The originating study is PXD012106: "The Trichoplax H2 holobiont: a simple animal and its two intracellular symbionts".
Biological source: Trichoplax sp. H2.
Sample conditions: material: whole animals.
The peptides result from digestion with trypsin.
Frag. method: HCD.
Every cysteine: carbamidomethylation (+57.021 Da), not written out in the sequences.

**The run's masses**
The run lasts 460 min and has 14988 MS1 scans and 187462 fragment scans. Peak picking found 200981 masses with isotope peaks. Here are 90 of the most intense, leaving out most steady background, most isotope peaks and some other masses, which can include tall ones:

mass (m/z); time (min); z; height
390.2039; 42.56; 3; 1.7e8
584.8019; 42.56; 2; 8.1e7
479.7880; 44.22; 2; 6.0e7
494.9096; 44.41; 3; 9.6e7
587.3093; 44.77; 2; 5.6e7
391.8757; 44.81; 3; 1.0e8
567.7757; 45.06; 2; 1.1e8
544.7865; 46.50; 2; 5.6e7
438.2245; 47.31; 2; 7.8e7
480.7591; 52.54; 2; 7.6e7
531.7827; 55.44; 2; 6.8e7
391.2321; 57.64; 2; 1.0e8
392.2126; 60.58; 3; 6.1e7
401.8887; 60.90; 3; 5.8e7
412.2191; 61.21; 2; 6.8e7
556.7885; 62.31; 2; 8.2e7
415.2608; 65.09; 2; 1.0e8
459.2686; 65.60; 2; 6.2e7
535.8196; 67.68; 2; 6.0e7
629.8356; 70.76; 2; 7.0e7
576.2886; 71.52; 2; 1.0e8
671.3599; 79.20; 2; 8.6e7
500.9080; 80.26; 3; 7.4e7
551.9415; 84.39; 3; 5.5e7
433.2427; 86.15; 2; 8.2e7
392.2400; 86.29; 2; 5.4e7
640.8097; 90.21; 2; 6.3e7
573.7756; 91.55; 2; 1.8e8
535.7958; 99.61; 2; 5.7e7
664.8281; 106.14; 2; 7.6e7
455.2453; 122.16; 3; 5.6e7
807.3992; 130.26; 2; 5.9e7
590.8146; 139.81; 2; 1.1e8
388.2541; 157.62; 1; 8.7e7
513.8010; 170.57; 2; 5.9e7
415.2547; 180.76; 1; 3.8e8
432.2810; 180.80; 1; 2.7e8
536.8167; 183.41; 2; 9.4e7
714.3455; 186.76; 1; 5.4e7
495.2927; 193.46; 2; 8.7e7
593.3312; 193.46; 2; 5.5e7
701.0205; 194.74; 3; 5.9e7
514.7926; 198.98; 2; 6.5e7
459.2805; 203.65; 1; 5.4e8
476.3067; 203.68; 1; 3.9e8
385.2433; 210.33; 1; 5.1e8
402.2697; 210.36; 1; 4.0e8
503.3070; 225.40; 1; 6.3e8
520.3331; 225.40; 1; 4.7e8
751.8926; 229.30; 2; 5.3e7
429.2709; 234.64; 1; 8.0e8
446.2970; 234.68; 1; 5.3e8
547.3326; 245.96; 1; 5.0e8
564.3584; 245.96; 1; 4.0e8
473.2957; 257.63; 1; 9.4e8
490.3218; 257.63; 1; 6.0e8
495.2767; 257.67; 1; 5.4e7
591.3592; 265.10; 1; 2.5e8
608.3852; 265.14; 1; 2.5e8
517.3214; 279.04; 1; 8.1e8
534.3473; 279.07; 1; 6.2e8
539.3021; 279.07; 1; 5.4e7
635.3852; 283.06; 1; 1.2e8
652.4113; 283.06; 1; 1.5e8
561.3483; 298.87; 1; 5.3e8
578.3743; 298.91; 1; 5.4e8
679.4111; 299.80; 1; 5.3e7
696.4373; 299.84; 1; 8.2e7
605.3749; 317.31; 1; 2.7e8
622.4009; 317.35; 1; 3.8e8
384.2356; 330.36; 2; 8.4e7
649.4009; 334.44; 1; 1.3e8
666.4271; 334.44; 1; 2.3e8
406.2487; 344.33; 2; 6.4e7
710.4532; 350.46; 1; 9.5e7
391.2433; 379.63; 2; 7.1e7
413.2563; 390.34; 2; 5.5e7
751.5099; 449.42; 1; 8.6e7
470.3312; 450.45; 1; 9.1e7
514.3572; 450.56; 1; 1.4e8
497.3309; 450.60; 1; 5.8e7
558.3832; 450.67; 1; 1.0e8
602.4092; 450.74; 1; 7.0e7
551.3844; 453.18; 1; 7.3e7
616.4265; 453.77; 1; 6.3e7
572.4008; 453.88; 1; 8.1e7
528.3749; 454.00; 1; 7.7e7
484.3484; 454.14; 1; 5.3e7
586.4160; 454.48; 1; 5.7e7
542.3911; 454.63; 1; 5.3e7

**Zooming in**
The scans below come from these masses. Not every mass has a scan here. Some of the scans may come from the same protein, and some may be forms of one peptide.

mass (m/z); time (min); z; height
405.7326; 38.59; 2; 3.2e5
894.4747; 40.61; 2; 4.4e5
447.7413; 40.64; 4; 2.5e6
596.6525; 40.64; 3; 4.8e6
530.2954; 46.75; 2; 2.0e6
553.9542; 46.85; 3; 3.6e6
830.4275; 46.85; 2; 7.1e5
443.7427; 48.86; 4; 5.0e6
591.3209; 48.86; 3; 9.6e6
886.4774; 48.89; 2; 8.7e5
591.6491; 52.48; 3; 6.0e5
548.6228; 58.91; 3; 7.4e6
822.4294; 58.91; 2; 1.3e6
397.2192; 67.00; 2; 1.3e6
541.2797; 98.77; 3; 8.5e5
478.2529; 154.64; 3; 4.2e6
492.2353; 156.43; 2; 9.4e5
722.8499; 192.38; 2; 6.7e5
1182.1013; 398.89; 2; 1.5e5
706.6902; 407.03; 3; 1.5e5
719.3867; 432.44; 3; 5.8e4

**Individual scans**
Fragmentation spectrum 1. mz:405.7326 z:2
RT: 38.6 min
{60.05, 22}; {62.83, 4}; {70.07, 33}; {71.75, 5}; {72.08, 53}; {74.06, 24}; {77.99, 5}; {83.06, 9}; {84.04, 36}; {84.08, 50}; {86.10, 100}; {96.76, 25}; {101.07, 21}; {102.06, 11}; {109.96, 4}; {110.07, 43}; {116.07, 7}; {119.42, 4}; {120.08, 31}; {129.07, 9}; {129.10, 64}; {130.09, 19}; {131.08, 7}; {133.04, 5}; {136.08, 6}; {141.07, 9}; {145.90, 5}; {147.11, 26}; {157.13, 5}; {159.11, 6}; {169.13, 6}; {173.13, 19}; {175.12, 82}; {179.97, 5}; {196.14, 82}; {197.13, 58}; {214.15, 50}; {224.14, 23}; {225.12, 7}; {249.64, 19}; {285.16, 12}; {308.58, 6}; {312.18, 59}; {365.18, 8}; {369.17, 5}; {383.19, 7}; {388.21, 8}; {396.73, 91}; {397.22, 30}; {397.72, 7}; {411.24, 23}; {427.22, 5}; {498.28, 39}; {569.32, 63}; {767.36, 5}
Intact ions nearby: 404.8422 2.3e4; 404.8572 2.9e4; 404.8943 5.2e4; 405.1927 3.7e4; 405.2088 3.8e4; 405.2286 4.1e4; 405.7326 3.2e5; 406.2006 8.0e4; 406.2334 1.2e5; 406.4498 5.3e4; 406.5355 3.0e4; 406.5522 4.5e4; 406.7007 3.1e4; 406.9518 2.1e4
ID: QLASVHR [0.99]
Source protein: Ribosomal protein L15 (TRIADDRAFT_63178, B3RL34, Trichoplax adhaerens)
Annotated peaks:
y1: 175.12
y2: 312.18
y3: 411.24
y4: 498.28
y4²⁺: 249.64
y5: 569.32
y5²⁺: 285.16
b2-H2O: 224.14
b2-NH3: 225.12
b4-NH3: 383.19
a1: 101.07
a2: 214.15
precursor-H2O²⁺: 396.73
precursor-NH3²⁺: 397.22
Imm-S: 60.05
Imm-V: 72.08
Imm-Q-NH3: 84.04
Imm-L/I: 86.10
Imm-H: 110.07

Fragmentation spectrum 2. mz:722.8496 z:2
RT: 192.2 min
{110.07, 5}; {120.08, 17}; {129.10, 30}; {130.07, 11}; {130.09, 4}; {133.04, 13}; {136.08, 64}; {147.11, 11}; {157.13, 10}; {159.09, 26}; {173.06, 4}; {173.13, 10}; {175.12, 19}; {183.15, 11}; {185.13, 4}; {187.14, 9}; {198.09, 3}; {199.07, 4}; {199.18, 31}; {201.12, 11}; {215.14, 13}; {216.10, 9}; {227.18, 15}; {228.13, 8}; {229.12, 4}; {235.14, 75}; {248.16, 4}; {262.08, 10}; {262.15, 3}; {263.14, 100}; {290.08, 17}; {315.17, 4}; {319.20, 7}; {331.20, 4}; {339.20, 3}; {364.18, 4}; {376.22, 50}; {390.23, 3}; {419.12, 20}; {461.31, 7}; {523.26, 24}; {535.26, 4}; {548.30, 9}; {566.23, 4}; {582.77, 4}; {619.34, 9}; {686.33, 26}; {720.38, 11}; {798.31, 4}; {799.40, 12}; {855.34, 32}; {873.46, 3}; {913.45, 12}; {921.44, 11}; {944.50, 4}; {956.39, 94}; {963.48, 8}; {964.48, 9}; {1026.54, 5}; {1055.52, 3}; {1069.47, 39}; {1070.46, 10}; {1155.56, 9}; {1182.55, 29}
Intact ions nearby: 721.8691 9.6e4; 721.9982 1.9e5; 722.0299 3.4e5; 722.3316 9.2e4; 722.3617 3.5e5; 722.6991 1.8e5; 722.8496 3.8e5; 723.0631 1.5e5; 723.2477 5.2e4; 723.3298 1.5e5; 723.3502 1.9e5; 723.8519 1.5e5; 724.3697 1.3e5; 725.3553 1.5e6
ID: YVLITGCDSGFGR [0.99]
Source protein: Uncharacterized protein (TRIADDRAFT_15835, B3RT64, Trichoplax adhaerens)
Annotated peaks:
y1: 175.12
y5: 523.26
y7: 798.31
y8: 855.34
y9: 956.39
y10: 1069.47
y11: 1182.55
b2: 263.14
b3: 376.22
y11-H2O²⁺: 582.77
a2: 235.14
internal IT-CO: 187.14
internal LI-CO: 199.18
internal IT: 215.14
internal LI: 227.18
Imm-F: 120.08
Imm-C(cam): 133.04
Imm-Y: 136.08
Probably co-isolated: VSDKIECAANLGWTAGTAATK, charge 3, m/z 722.03; its peaks: y1 147.11, y2 248.16, y3 319.20, y4 390.23, y6 548.30, y7 619.34

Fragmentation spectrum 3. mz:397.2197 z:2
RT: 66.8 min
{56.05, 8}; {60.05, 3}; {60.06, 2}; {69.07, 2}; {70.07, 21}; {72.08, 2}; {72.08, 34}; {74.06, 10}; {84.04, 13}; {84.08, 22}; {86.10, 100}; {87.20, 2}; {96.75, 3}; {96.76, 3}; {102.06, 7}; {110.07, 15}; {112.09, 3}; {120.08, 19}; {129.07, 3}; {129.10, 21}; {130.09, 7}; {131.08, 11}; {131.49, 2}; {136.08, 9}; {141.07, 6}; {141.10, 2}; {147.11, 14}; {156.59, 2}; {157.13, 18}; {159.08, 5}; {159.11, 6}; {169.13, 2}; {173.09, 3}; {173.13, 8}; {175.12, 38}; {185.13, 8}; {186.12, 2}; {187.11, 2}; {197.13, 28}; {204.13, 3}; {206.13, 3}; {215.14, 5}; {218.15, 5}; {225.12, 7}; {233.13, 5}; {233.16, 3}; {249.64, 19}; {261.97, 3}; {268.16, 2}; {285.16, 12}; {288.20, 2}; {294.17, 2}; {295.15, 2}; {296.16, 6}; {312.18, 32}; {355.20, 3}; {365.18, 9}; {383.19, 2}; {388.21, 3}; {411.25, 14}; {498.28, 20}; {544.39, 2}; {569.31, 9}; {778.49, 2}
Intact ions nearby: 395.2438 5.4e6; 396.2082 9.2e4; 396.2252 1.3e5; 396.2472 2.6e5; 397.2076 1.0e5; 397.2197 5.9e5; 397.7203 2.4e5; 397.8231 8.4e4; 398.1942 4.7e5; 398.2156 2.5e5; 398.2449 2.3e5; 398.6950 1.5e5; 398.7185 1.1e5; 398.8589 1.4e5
Relative to scan 1, the neutral mass is about 17.03 Da lighter. Shared peaks include that scan's y1, y2, y3, y4, y4²⁺, y5 and y5²⁺.
ID: [Gln->pyro-Glu]-QLASVHR [0.99]
Source protein: Ribosomal protein L15 (TRIADDRAFT_63178, B3RL34, Trichoplax adhaerens)
Annotated peaks:
y1: 175.12
y2: 312.18
y3: 411.25
y4: 498.28
y4²⁺: 249.64
y5: 569.31
y5²⁺: 285.16
b2: 225.12
b3: 296.16
b4: 383.19
y2-H2O: 294.17
y2-NH3: 295.15
b4-H2O: 365.18
a1: 84.04
a2: 197.13
a3: 268.16
a4: 355.20
precursor-H2O²⁺: 388.21
internal AS-CO: 131.08
internal AS-H2O: 141.07
internal LA-CO: 157.13
internal AS: 159.08
internal SV-CO: 159.11
internal LA: 185.13
internal SV: 187.11
Imm-S: 60.05
Imm-V: 72.08
Imm-L/I: 86.10
Imm-H: 110.07
Imm-R-NH3: 112.09

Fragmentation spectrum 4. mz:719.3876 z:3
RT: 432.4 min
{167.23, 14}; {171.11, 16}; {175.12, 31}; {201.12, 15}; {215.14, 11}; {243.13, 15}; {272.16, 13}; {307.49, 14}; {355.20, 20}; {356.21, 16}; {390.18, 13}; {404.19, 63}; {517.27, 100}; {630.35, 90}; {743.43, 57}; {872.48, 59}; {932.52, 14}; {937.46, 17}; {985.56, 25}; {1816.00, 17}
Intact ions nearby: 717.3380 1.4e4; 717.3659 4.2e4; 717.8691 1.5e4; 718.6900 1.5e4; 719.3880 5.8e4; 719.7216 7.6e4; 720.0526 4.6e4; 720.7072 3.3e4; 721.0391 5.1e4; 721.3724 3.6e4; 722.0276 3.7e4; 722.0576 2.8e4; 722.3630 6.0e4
ID: no peptide assigned

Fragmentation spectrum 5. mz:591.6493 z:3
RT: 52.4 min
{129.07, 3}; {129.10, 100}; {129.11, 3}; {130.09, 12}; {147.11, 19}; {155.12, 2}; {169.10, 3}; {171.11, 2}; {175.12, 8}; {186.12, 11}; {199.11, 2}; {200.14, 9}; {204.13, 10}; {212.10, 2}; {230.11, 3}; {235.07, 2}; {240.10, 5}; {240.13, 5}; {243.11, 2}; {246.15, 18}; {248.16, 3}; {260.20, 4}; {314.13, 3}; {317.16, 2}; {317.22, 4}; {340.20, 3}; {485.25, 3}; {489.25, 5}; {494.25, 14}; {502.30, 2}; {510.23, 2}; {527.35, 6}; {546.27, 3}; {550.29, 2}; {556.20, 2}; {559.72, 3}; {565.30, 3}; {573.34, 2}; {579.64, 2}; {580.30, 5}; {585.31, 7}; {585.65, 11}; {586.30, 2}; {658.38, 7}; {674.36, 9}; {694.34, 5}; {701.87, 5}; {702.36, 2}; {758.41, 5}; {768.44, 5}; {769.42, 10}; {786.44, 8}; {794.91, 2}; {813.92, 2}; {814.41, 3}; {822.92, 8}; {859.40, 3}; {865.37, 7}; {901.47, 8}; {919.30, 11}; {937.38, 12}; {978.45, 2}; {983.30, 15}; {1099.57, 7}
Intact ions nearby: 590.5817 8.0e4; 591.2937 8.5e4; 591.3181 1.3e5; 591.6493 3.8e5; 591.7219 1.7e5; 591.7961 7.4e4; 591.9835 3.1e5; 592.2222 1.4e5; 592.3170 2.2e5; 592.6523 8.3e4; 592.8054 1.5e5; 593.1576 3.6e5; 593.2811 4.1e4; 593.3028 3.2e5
ID: KGATMGKPTN[Deamidated]QGVNQLK [0.99]
Source protein: Ribosomal protein L15 (TRIADDRAFT_63178, B3RL34, Trichoplax adhaerens)
Annotated peaks:
y1: 147.11
y2: 260.20
y4: 502.30
y6: 658.38
y7: 786.44
y8: 901.47
y10: 1099.57
y10²⁺: 550.29
y16²⁺: 822.92
b2: 186.12
b5: 489.25
b6: 546.27
b7: 674.36
b10²⁺: 494.25
b16²⁺: 813.92
y1-H2O: 129.10
y1-NH3: 130.09
y7-NH3: 769.42
y16-NH3²⁺: 814.41
b2-NH3: 169.10
b3-NH3: 240.13
b4-H2O: 340.20
b10-H2O²⁺: 485.25
precursor-H2O³⁺: 585.65
internal GAT-H2O: 212.10
internal GAT: 230.11
internal PTN[Deamidated]: 314.13
internal MGK: 317.16

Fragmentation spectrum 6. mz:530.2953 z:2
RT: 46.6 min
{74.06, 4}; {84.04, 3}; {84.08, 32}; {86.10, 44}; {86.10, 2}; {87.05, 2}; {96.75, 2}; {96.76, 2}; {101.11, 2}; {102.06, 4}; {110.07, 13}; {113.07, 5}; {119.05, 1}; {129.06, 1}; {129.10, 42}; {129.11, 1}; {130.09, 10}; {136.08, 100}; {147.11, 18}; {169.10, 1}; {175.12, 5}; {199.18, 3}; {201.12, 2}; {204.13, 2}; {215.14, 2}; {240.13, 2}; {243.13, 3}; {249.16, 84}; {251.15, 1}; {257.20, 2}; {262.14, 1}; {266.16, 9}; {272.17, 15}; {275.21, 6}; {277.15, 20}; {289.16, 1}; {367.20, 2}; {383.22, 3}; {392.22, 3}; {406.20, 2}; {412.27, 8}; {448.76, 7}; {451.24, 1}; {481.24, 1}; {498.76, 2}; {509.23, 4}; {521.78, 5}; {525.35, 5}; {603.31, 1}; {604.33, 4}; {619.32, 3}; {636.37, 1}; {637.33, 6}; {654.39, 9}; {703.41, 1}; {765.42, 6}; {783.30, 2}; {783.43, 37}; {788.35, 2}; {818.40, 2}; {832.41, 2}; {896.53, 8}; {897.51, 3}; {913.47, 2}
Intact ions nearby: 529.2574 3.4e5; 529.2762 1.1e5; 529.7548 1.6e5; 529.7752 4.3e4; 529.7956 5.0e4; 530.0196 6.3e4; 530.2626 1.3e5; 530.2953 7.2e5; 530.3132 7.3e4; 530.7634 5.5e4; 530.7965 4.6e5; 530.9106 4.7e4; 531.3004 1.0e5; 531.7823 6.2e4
ID: YLEELHKK [0.99]
Source protein: Ribosomal protein L15 (TRIADDRAFT_63178, B3RL34, Trichoplax adhaerens)
Annotated peaks:
y1: 147.11
y2: 275.21
y3: 412.27
y4: 525.35
y5: 654.39
y6: 783.43
y6²⁺: 392.22
y7: 896.53
y7²⁺: 448.76
b2: 277.15
b3: 406.20
b7: 913.47
y1-H2O: 129.10
y1-NH3: 130.09
y2-H2O: 257.20
y5-H2O: 636.37
y6-H2O: 765.42
y6-H2O²⁺: 383.22
a2: 249.16
precursor-NH3²⁺: 521.78
internal LE-CO: 215.14
internal LE: 243.13
internal LH: 251.15
internal HK: 266.16
internal EELH: 509.23
Imm-E-H2O: 84.04
Imm-K-NH3: 84.08
Imm-L/I: 86.10
Imm-K: 101.11
Imm-E: 102.06
Imm-H: 110.07
Imm-Y: 136.08

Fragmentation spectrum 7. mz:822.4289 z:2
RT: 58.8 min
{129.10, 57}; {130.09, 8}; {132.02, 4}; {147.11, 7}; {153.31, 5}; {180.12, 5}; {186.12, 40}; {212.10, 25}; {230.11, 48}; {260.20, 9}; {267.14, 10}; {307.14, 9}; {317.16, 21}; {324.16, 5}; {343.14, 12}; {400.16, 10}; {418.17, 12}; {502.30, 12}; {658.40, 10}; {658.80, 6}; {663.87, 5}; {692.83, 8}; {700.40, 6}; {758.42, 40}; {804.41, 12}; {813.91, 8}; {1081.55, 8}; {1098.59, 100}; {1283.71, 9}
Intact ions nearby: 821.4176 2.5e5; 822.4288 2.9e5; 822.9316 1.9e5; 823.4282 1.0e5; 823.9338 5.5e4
Relative to scan 5, this peptide measures about 129.08 Da lighter. Shared peaks include that scan's y1, y2, y4 and y6.
ID: GATMGKPTNQGVNQLK [0.99]
Source protein: Ribosomal protein L15 (TRIADDRAFT_63178, B3RL34, Trichoplax adhaerens)
Annotated peaks:
y1: 147.11
y2: 260.20
y4: 502.30
y6: 658.40
y10: 1098.59
y12: 1283.71
b3: 230.11
b5: 418.17
b14²⁺: 692.83
y1-H2O: 129.10
y1-NH3: 130.09
y10-NH3: 1081.55
b3-H2O: 212.10
b4-H2O: 343.14
b5-H2O: 400.16
precursor-NH3²⁺: 813.91
internal GK: 186.12
internal MGK: 317.16

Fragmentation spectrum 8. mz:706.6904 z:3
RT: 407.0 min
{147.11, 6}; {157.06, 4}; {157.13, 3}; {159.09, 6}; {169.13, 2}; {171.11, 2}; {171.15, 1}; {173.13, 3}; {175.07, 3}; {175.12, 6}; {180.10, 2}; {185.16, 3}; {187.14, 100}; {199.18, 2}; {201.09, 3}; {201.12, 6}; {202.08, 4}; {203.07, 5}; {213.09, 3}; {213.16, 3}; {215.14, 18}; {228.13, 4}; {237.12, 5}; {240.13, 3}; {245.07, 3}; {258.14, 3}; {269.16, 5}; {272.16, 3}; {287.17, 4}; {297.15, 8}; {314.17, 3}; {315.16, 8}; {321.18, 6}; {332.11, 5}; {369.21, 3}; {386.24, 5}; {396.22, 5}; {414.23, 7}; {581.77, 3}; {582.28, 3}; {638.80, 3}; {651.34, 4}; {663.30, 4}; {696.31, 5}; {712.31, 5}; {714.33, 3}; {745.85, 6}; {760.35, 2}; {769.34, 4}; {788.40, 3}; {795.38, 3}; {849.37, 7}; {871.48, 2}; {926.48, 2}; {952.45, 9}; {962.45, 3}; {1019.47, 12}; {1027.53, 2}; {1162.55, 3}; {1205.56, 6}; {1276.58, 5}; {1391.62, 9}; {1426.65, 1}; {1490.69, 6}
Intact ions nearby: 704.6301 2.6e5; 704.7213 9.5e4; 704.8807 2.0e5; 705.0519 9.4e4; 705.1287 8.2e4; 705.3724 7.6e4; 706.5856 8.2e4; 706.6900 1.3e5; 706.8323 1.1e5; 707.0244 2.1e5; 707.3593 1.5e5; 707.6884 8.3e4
ID: TLGGSLVVDAWGLHFEDSSK [0.99]
Source protein: Mammalian ependymin-related protein 1 (TRIADDRAFT_53030, B3RN41, Trichoplax adhaerens)
Annotated peaks:
y1: 147.11
y3: 321.18
y6: 712.31
y7: 849.37
y8: 962.45
y9: 1019.47
y10: 1205.56
y11: 1276.58
y11²⁺: 638.80
y12: 1391.62
y12²⁺: 696.31
y13: 1490.69
y13²⁺: 745.85
y14²⁺: 795.38
y18²⁺: 952.45
b2: 215.14
b3: 272.16
a2: 187.14
internal SS-H2O: 157.06
internal LG: 171.11
internal SL-CO: 173.13
internal SS: 175.07
internal LV-CO: 185.16
internal SL: 201.12
internal GGS: 202.08
internal DS: 203.07
internal LV: 213.16
internal LGG: 228.13
internal GSL-H2O: 240.13
internal ED: 245.07
internal GSL: 258.14
internal VVD: 314.17
internal LGGS: 315.16
internal EDS: 332.11
Imm-W: 159.09

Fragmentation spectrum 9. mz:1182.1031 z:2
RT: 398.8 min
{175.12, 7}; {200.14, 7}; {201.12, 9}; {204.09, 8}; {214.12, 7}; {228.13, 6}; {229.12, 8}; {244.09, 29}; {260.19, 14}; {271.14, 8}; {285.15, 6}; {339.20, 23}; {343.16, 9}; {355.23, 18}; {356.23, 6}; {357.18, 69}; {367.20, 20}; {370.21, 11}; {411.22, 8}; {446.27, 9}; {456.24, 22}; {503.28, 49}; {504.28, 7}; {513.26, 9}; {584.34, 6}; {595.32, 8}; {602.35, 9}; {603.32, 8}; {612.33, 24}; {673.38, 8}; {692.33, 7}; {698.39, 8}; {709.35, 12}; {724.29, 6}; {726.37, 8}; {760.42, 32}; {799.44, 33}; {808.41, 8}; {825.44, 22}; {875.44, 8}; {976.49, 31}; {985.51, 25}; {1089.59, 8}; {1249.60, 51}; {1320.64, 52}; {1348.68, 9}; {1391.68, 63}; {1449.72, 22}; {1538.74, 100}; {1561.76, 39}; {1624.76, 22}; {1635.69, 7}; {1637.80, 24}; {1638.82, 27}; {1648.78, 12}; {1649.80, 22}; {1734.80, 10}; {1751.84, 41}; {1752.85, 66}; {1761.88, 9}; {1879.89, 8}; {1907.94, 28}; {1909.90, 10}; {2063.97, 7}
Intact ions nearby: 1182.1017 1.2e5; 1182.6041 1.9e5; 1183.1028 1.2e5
ID: LDQVGVNVFAACLTDSAVNELK [0.99]
Source protein: Uncharacterized protein (TRIADDRAFT_15835, B3RT64, Trichoplax adhaerens)
Annotated peaks:
y2: 260.19
y4: 503.28
y5: 602.35
y6: 673.38
y7: 760.42
y8: 875.44
y9: 976.49
y10: 1089.59
y11: 1249.60
y12: 1320.64
y13: 1391.68
y14: 1538.74
y15: 1637.80
y16: 1751.84
y18: 1907.94
b2: 229.12
b3: 357.18
b4: 456.24
b5: 513.26
b6: 612.33
b7: 726.37
b8: 825.44
y5-H2O: 584.34
y16-NH3: 1734.80
b6-NH3: 595.32
b7-NH3: 709.35
b8-NH3: 808.41
a2: 201.12
internal QV-CO: 200.14
internal VN: 214.12
internal QV: 228.13
internal DQ: 244.09
internal GVN: 271.14
internal QVG: 285.15
internal DQV: 343.16
internal VGVN: 370.21
y16+i: 1752.85

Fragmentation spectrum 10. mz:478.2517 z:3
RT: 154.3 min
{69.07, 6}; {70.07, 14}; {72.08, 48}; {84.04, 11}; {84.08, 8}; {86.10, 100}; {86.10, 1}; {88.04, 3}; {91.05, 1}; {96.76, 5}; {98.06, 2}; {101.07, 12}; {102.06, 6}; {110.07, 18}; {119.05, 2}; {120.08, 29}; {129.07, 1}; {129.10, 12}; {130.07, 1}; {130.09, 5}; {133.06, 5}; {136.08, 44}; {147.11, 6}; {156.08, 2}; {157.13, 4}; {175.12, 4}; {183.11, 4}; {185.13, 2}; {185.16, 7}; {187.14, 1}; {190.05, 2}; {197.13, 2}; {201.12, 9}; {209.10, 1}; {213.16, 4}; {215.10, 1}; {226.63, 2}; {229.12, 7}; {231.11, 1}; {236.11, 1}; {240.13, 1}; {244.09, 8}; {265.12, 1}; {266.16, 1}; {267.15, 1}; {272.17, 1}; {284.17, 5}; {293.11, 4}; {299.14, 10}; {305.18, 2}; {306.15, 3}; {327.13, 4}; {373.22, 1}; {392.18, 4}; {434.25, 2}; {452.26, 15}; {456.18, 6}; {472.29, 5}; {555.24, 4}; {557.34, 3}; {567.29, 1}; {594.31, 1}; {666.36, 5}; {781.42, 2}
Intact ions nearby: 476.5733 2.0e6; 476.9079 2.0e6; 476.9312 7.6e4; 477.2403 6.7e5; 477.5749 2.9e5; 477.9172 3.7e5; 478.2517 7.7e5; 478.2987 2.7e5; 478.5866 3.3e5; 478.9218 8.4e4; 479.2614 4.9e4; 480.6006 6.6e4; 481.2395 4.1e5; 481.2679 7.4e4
ID: YYEVIVVDPAHK [0.99]
Source protein: Ribosomal protein L15 (TRIADDRAFT_63178, B3RL34, Trichoplax adhaerens)
Annotated peaks:
y1: 147.11
y2: 284.17
y4: 452.26
y4²⁺: 226.63
y5: 567.29
y6: 666.36
b2: 327.13
b3: 456.18
b4: 555.24
y1-H2O: 129.10
y1-NH3: 130.09
y2-H2O: 266.16
y2-NH3: 267.15
y4-H2O: 434.25
a2: 299.14
internal VI-CO: 185.16
internal EV-CO: 201.12
internal AH: 209.10
internal VI: 213.16
internal VD: 215.10
internal EV: 229.12
internal YE-CO: 265.12
internal YE: 293.11
internal PAH: 306.15
internal YEV: 392.18
Imm-P: 70.07
Imm-V: 72.08
Imm-E-H2O: 84.04
Imm-K-NH3: 84.08
Imm-L/I: 86.10
Imm-D: 88.04
Imm-E: 102.06
Imm-H: 110.07
Imm-Y: 136.08

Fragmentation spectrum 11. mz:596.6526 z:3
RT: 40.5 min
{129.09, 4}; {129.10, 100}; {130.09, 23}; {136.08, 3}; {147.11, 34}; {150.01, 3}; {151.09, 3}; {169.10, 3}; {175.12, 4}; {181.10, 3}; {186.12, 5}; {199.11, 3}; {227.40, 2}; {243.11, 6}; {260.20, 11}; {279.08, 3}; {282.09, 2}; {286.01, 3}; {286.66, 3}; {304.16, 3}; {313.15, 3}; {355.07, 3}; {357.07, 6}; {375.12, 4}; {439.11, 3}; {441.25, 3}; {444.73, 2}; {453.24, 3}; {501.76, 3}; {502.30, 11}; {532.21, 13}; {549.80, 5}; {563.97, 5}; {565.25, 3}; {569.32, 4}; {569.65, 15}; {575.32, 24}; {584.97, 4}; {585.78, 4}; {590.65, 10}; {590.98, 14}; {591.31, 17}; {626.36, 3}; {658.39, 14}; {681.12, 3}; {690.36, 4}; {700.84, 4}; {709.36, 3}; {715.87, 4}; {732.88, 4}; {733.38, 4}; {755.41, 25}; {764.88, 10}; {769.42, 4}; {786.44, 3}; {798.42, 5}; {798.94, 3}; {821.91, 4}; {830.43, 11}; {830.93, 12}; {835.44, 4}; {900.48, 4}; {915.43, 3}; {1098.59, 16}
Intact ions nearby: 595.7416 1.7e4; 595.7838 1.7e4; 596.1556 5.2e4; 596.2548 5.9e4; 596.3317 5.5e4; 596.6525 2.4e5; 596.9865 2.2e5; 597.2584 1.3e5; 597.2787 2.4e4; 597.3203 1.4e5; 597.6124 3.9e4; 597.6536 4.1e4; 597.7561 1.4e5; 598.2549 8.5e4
Compared with scan 5, this peptide measures about 15.01 Da heavier. Shared peaks include scan 5's b2, y1, y2, y4, y6 and y7. Shifted by that mass, divided by the ion's charge: that scan's b10²⁺ to 501.76, y16²⁺ to 830.43.
ID: KGATM[Oxidation]GKPTNQGVNQLK [0.99]
Source protein: Ribosomal protein L15 (TRIADDRAFT_63178, B3RL34, Trichoplax adhaerens)
Annotated peaks:
y1: 147.11
y2: 260.20
y4: 502.30
y6: 658.39
y7: 786.44
y8: 900.48
y10: 1098.59
y10²⁺: 549.80
y13²⁺: 715.87
y16²⁺: 830.43
b2: 186.12
b7: 690.36
b9²⁺: 444.73
b10²⁺: 501.76
b14²⁺: 700.84
b15²⁺: 764.88
y1-H2O: 129.10
y1-NH3: 130.09
y16-CH4SO²⁺: 798.42
y16-NH3²⁺: 821.91
b2-NH3: 169.10
b5-CH4SO: 441.25
b7-CH4SO: 626.36
b12-NH3²⁺: 585.78
precursor-CH4SO³⁺: 575.32
precursor-H2O³⁺: 590.65
precursor-NH3³⁺: 590.98
internal PTN: 313.15
precursor-NH3³⁺+i: 591.31
y16²⁺+i: 830.93

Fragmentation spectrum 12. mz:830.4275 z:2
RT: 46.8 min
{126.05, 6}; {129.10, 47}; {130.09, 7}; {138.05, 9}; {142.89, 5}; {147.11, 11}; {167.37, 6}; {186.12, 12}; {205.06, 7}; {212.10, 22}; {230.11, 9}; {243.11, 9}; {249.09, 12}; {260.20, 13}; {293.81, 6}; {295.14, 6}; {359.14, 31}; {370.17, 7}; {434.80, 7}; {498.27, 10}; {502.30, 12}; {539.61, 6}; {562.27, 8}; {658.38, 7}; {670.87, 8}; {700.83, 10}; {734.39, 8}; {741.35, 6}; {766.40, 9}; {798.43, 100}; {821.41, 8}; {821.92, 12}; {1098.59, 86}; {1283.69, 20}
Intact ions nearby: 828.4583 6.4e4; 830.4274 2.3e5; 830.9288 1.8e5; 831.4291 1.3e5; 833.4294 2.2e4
Compared with scan 7, the neutral mass is about 16.00 Da heavier. Shared peaks include scan 7's b3, y1, y2, y4, y6, y10 and y12. Moved by the same mass, divided by the ion's charge: that scan's b14²⁺ to 700.83.
ID: GATM[Oxidation]GKPTNQGVNQLK [0.99]
Source protein: Ribosomal protein L15 (TRIADDRAFT_63178, B3RL34, Trichoplax adhaerens)
Annotated peaks:
y1: 147.11
y2: 260.20
y4: 502.30
y6: 658.38
y10: 1098.59
y12: 1283.69
y14²⁺: 766.40
b3: 230.11
b6: 562.27
b14²⁺: 700.83
y1-H2O: 129.10
y1-NH3: 130.09
b3-H2O: 212.10
b4-H2O: 359.14
b5-CH4SO: 370.17
b6-CH4SO: 498.27
precursor-CH4SO²⁺: 798.43
precursor-H2O²⁺: 821.41
precursor-NH3²⁺: 821.92
internal GK: 186.12
internal M[Oxidation]G: 205.06
internal NQ: 243.11
internal TM[Oxidation]: 249.09

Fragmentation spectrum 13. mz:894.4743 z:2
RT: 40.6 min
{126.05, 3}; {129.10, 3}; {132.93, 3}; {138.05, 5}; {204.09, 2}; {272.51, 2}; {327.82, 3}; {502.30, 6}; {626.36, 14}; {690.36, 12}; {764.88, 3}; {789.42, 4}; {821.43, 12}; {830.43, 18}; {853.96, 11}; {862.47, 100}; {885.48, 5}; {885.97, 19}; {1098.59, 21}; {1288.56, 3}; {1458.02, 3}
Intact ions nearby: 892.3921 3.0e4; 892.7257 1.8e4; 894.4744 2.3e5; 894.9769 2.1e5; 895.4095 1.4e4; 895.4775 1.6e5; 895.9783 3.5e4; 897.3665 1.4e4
The same neutral mass as scan 11, in a different charge state and at about the same time. Recurring here: that scan's b7, b15²⁺, y4, y10 and y16²⁺.
ID: KGATM[Oxidation]GKPTNQGVNQLK [0.90]
Source protein: Ribosomal protein L15 (TRIADDRAFT_63178, B3RL34, Trichoplax adhaerens)
Annotated peaks:
y4: 502.30
y10: 1098.59
y16²⁺: 830.43
b7: 690.36
b15²⁺: 764.88
b16²⁺: 821.43
y1-H2O: 129.10
b7-CH4SO: 626.36
precursor-CH4SO²⁺: 862.47
precursor-H2O²⁺: 885.48
precursor-NH3²⁺: 885.97

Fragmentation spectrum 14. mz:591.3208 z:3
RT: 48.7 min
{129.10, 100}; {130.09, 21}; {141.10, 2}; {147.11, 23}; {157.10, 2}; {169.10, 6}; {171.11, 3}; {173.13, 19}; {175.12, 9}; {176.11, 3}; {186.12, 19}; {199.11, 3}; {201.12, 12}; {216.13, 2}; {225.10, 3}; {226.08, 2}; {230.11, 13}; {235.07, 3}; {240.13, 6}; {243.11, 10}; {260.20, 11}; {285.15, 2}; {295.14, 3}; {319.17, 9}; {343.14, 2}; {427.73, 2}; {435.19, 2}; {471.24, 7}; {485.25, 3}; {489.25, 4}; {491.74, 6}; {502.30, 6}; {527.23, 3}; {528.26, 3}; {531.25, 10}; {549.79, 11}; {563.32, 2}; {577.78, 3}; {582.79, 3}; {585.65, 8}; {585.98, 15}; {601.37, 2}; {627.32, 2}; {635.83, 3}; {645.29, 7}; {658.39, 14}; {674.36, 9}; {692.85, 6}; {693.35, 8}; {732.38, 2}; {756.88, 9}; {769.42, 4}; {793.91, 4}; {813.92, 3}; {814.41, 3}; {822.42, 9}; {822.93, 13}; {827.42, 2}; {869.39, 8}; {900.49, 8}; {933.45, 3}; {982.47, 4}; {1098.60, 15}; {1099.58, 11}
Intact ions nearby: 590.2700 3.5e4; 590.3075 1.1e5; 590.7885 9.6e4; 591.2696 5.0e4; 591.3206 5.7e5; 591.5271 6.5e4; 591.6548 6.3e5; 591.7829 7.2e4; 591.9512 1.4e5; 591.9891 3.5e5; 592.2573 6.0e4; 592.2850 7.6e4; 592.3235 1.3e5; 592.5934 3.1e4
Relative to scan 5, the neutral mass is about 0.99 Da lighter. Recurring here: that scan's b2, b5, b7, y1, y2, y4 and y6. Moved by the same mass, divided by the ion's charge: that scan's y8 to 900.49, y10 to 1098.60, y10²⁺ to 549.79, y16²⁺ to 822.42.
ID: KGATMGKPTNQGVNQLK [0.99]
Source protein: Ribosomal protein L15 (TRIADDRAFT_63178, B3RL34, Trichoplax adhaerens)
Annotated peaks:
y1: 147.11
y2: 260.20
y4: 502.30
y5: 601.37
y6: 658.39
y8: 900.49
y10: 1098.60
y10²⁺: 549.79
y15²⁺: 793.91
y16²⁺: 822.42
b2: 186.12
b5: 489.25
b7: 674.36
b13²⁺: 635.83
b14²⁺: 692.85
b15²⁺: 756.88
y1-H2O: 129.10
y1-NH3: 130.09
y7-NH3: 769.42
y16-NH3²⁺: 813.92
b2-NH3: 169.10
b3-NH3: 240.13
b5-H2O: 471.24
b6-H2O: 528.26
b9-H2O²⁺: 427.73
b10-NH3²⁺: 485.25
b12-NH3²⁺: 577.78
b13-NH3²⁺: 627.32
precursor-NH3³⁺: 585.65
internal GV: 157.10
internal PT-CO: 171.11
internal PT: 199.11
internal GAT: 230.11
internal NQ: 243.11
internal QGV: 285.15
precursor-NH3³⁺+i: 585.98
b14²⁺+i: 693.35
y16²⁺+i: 822.93

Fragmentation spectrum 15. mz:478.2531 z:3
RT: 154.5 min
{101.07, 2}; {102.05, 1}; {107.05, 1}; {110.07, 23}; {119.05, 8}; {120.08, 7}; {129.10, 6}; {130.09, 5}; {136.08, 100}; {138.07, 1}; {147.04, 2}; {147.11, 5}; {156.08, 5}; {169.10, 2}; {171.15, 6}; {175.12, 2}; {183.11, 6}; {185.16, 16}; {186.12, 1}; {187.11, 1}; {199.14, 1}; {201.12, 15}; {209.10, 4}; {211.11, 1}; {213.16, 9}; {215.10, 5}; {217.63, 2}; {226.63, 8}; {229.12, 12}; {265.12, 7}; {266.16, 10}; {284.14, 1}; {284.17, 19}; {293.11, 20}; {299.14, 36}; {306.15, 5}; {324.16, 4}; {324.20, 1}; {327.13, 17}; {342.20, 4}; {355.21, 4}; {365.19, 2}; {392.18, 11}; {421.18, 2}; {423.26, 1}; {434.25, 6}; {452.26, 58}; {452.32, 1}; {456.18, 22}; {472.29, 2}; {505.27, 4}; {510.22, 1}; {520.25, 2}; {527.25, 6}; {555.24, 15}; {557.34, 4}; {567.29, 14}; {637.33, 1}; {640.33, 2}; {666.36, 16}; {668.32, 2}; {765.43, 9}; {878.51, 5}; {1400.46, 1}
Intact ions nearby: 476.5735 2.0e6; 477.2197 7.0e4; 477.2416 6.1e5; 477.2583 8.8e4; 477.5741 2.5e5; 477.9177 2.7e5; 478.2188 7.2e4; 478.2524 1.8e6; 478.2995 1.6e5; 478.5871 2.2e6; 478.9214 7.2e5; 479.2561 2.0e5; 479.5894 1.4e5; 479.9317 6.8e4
Same precursor as scan 10 and at about the same time. Shared peaks include that scan's b3, b4, y1, y2, y4, y4²⁺, y5 and y6.
ID: YYEVIVVDPAHK [0.99]
Source protein: Ribosomal protein L15 (TRIADDRAFT_63178, B3RL34, Trichoplax adhaerens)
Annotated peaks:
y1: 147.11
y2: 284.17
y3: 355.21
y4: 452.26
y4²⁺: 226.63
y5: 567.29
y5²⁺: 284.14
y6: 666.36
y7: 765.43
y8: 878.51
b2: 327.13
b3: 456.18
b4: 555.24
b5: 668.32
y1-H2O: 129.10
y1-NH3: 130.09
y2-H2O: 266.16
y4-H2O: 434.25
a2: 299.14
a4: 527.25
a5: 640.33
internal PA: 169.10
internal VV-CO: 171.15
internal VI-CO: 185.16
internal VD-CO: 187.11
internal VV: 199.14
internal EV-CO: 201.12
internal AH: 209.10
internal EV-H2O: 211.11
internal VI: 213.16
internal VD: 215.10
internal EV: 229.12
internal YE-CO: 265.12
internal YE: 293.11
internal PAH: 306.15
internal EVI: 342.20
internal YEV: 392.18
internal DPAH: 421.18
internal YEVI: 505.27
Imm-E: 102.05
Imm-H: 110.07
Imm-Y: 136.08

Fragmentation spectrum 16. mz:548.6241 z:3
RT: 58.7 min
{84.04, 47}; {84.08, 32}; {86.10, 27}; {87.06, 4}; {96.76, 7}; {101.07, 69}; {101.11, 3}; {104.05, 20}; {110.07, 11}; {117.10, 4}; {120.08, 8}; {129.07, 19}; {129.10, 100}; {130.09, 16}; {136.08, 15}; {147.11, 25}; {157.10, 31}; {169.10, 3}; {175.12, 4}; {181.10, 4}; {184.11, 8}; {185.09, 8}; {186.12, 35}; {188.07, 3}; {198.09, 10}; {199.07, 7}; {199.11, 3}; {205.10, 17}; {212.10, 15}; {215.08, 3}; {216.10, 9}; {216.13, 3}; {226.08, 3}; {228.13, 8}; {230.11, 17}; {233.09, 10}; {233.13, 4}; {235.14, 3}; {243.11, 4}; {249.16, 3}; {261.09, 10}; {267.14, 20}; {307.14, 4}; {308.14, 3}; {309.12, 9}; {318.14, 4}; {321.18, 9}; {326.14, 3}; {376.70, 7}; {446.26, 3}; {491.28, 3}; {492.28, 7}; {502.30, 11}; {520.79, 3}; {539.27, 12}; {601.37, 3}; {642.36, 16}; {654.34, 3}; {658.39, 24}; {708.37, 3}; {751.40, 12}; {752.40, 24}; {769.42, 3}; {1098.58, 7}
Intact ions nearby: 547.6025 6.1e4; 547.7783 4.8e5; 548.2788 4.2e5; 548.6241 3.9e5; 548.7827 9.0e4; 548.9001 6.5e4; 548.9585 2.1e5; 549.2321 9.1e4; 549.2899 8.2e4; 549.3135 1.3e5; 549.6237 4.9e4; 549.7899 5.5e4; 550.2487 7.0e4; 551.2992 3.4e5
Same neutral mass as scan 7, at another charge and at about the same time. Shared peaks include that scan's b3, y1, y4, y6 and y10.
ID: GATMGKPTNQGVNQLK [0.99]
Source protein: Ribosomal protein L15 (TRIADDRAFT_63178, B3RL34, Trichoplax adhaerens)
Annotated peaks:
y1: 147.11
y4: 502.30
y5: 601.37
y6: 658.39
y10: 1098.58
y12²⁺: 642.36
b2: 129.07
b3: 230.11
y1-H2O: 129.10
y1-NH3: 130.09
y7-NH3: 769.42
b3-H2O: 212.10
a2: 101.07
Imm-Q-NH3: 84.04
Imm-K-NH3: 84.08
Imm-L/I: 86.10
Imm-N: 87.06
Imm-K: 101.11
Imm-M: 104.05
Probably co-isolated: QSQPYGLSSK, charge 2, m/z 547.78; its peaks: b2 216.10, y3 321.18, y5 491.28, y6 654.34, y7 751.40

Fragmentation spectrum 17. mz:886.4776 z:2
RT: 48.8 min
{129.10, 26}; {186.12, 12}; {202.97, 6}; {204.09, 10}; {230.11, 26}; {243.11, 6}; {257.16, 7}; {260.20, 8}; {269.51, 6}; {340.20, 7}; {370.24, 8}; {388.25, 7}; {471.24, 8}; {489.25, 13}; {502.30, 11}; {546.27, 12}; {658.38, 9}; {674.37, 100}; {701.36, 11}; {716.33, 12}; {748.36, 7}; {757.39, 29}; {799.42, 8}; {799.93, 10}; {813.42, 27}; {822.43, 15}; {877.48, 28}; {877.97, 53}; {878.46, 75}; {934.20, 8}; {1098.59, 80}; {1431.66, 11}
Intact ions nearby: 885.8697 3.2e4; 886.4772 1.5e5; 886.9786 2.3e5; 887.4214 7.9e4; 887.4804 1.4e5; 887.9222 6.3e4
The same neutral mass as scan 14, at another charge and at about the same time. Shared peaks include that scan's b2, b5, b7, y2, y4, y6, y10 and y16²⁺.
ID: KGATMGKPTNQGVNQLK [0.99]
Source protein: Ribosomal protein L15 (TRIADDRAFT_63178, B3RL34, Trichoplax adhaerens)
Annotated peaks:
y2: 260.20
y3: 388.25
y4: 502.30
y6: 658.38
y10: 1098.59
y16²⁺: 822.43
b2: 186.12
b3: 257.16
b5: 489.25
b6: 546.27
b7: 674.37
b16²⁺: 813.42
y1-H2O: 129.10
y3-H2O: 370.24
b4-H2O: 340.20
b5-H2O: 471.24
b15-NH3²⁺: 748.36
precursor-H2O²⁺: 877.48
precursor-NH3²⁺: 877.97
internal GAT: 230.11
internal NQ: 243.11

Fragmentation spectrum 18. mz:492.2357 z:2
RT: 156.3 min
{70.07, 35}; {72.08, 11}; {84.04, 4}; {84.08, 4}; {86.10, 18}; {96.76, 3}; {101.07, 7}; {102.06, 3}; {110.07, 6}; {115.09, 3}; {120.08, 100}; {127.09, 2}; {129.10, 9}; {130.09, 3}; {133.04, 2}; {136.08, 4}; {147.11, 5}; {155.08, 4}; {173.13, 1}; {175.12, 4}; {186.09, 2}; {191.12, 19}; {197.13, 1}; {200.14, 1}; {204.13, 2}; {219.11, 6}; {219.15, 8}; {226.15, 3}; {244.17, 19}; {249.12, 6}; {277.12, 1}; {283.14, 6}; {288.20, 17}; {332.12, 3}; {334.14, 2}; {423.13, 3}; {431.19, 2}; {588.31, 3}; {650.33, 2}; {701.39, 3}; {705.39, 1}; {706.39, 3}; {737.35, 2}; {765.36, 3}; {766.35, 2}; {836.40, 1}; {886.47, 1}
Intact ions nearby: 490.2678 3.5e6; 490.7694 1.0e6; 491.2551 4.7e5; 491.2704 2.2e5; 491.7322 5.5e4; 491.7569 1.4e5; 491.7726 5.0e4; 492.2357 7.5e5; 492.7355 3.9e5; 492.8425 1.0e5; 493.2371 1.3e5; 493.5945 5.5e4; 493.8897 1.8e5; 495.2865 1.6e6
ID: FADFCVPK [0.99]
Source protein: Mammalian ependymin-related protein 1 (TRIADDRAFT_53030, B3RN41, Trichoplax adhaerens)
Annotated peaks:
y1: 147.11
y2: 244.17
y5: 650.33
y6: 765.36
y7: 836.40
b2: 219.11
b3: 334.14
y1-H2O: 129.10
y1-NH3: 130.09
y2-H2O: 226.15
a2: 191.12
internal VP: 197.13
internal DFC: 423.13
Imm-P: 70.07
Imm-V: 72.08
Imm-K-NH3: 84.08
Imm-F: 120.08
Imm-C(cam): 133.04

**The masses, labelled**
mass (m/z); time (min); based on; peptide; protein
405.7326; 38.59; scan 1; QLASVHR; Ribosomal protein L15 (B3RL34)
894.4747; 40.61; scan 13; KGATM[Oxidation]GKPTNQGVNQLK; Ribosomal protein L15 (B3RL34)
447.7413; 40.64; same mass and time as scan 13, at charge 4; KGATM[Oxidation]GKPTNQGVNQLK; Ribosomal protein L15 (B3RL34)
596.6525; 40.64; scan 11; KGATM[Oxidation]GKPTNQGVNQLK; Ribosomal protein L15 (B3RL34)
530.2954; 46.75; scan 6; YLEELHKK; Ribosomal protein L15 (B3RL34)
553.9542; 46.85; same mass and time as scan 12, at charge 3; GATM[Oxidation]GKPTNQGVNQLK; Ribosomal protein L15 (B3RL34)
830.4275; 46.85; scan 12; GATM[Oxidation]GKPTNQGVNQLK; Ribosomal protein L15 (B3RL34)
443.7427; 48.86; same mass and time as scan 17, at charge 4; KGATMGKPTNQGVNQLK; Ribosomal protein L15 (B3RL34)
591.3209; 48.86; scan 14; KGATMGKPTNQGVNQLK; Ribosomal protein L15 (B3RL34)
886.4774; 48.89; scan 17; KGATMGKPTNQGVNQLK; Ribosomal protein L15 (B3RL34)
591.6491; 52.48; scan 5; KGATMGKPTN[Deamidated]QGVNQLK; Ribosomal protein L15 (B3RL34)
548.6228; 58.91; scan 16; GATMGKPTNQGVNQLK; Ribosomal protein L15 (B3RL34)
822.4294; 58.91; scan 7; GATMGKPTNQGVNQLK; Ribosomal protein L15 (B3RL34)
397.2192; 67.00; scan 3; [Gln->pyro-Glu]-QLASVHR; Ribosomal protein L15 (B3RL34)
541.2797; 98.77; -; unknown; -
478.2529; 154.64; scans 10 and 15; YYEVIVVDPAHK; Ribosomal protein L15 (B3RL34)
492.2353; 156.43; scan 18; FADFCVPK; Mammalian ependymin-related protein 1 (B3RN41)
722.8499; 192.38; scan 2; YVLITGCDSGFGR; Uncharacterized protein (B3RT64)
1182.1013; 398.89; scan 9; LDQVGVNVFAACLTDSAVNELK; Uncharacterized protein (B3RT64)
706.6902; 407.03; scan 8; TLGGSLVVDAWGLHFEDSSK; Mammalian ependymin-related protein 1 (B3RN41)
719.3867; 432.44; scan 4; unknown; -

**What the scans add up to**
- Scans 1, 3, 5, 6, 7, 10, 11, 12, 13, 14, 15, 16 and 17: 5 peptides of Ribosomal protein L15 (TRIADDRAFT_63178, B3RL34, Trichoplax adhaerens). These scans cover residues 6-13, 32-38, 77-93 and 129-140 of its 204 residues.
- Scans 2 and 9: 2 peptides of Uncharacterized protein (TRIADDRAFT_15835, B3RT64, Trichoplax adhaerens). These scans cover residues 25-37 and 43-64 of its 245 residues.
- Scans 8 and 18: 2 peptides of Mammalian ependymin-related protein 1 (TRIADDRAFT_53030, B3RN41, Trichoplax adhaerens). These scans cover residues 112-119 and 128-147 of its 286 residues.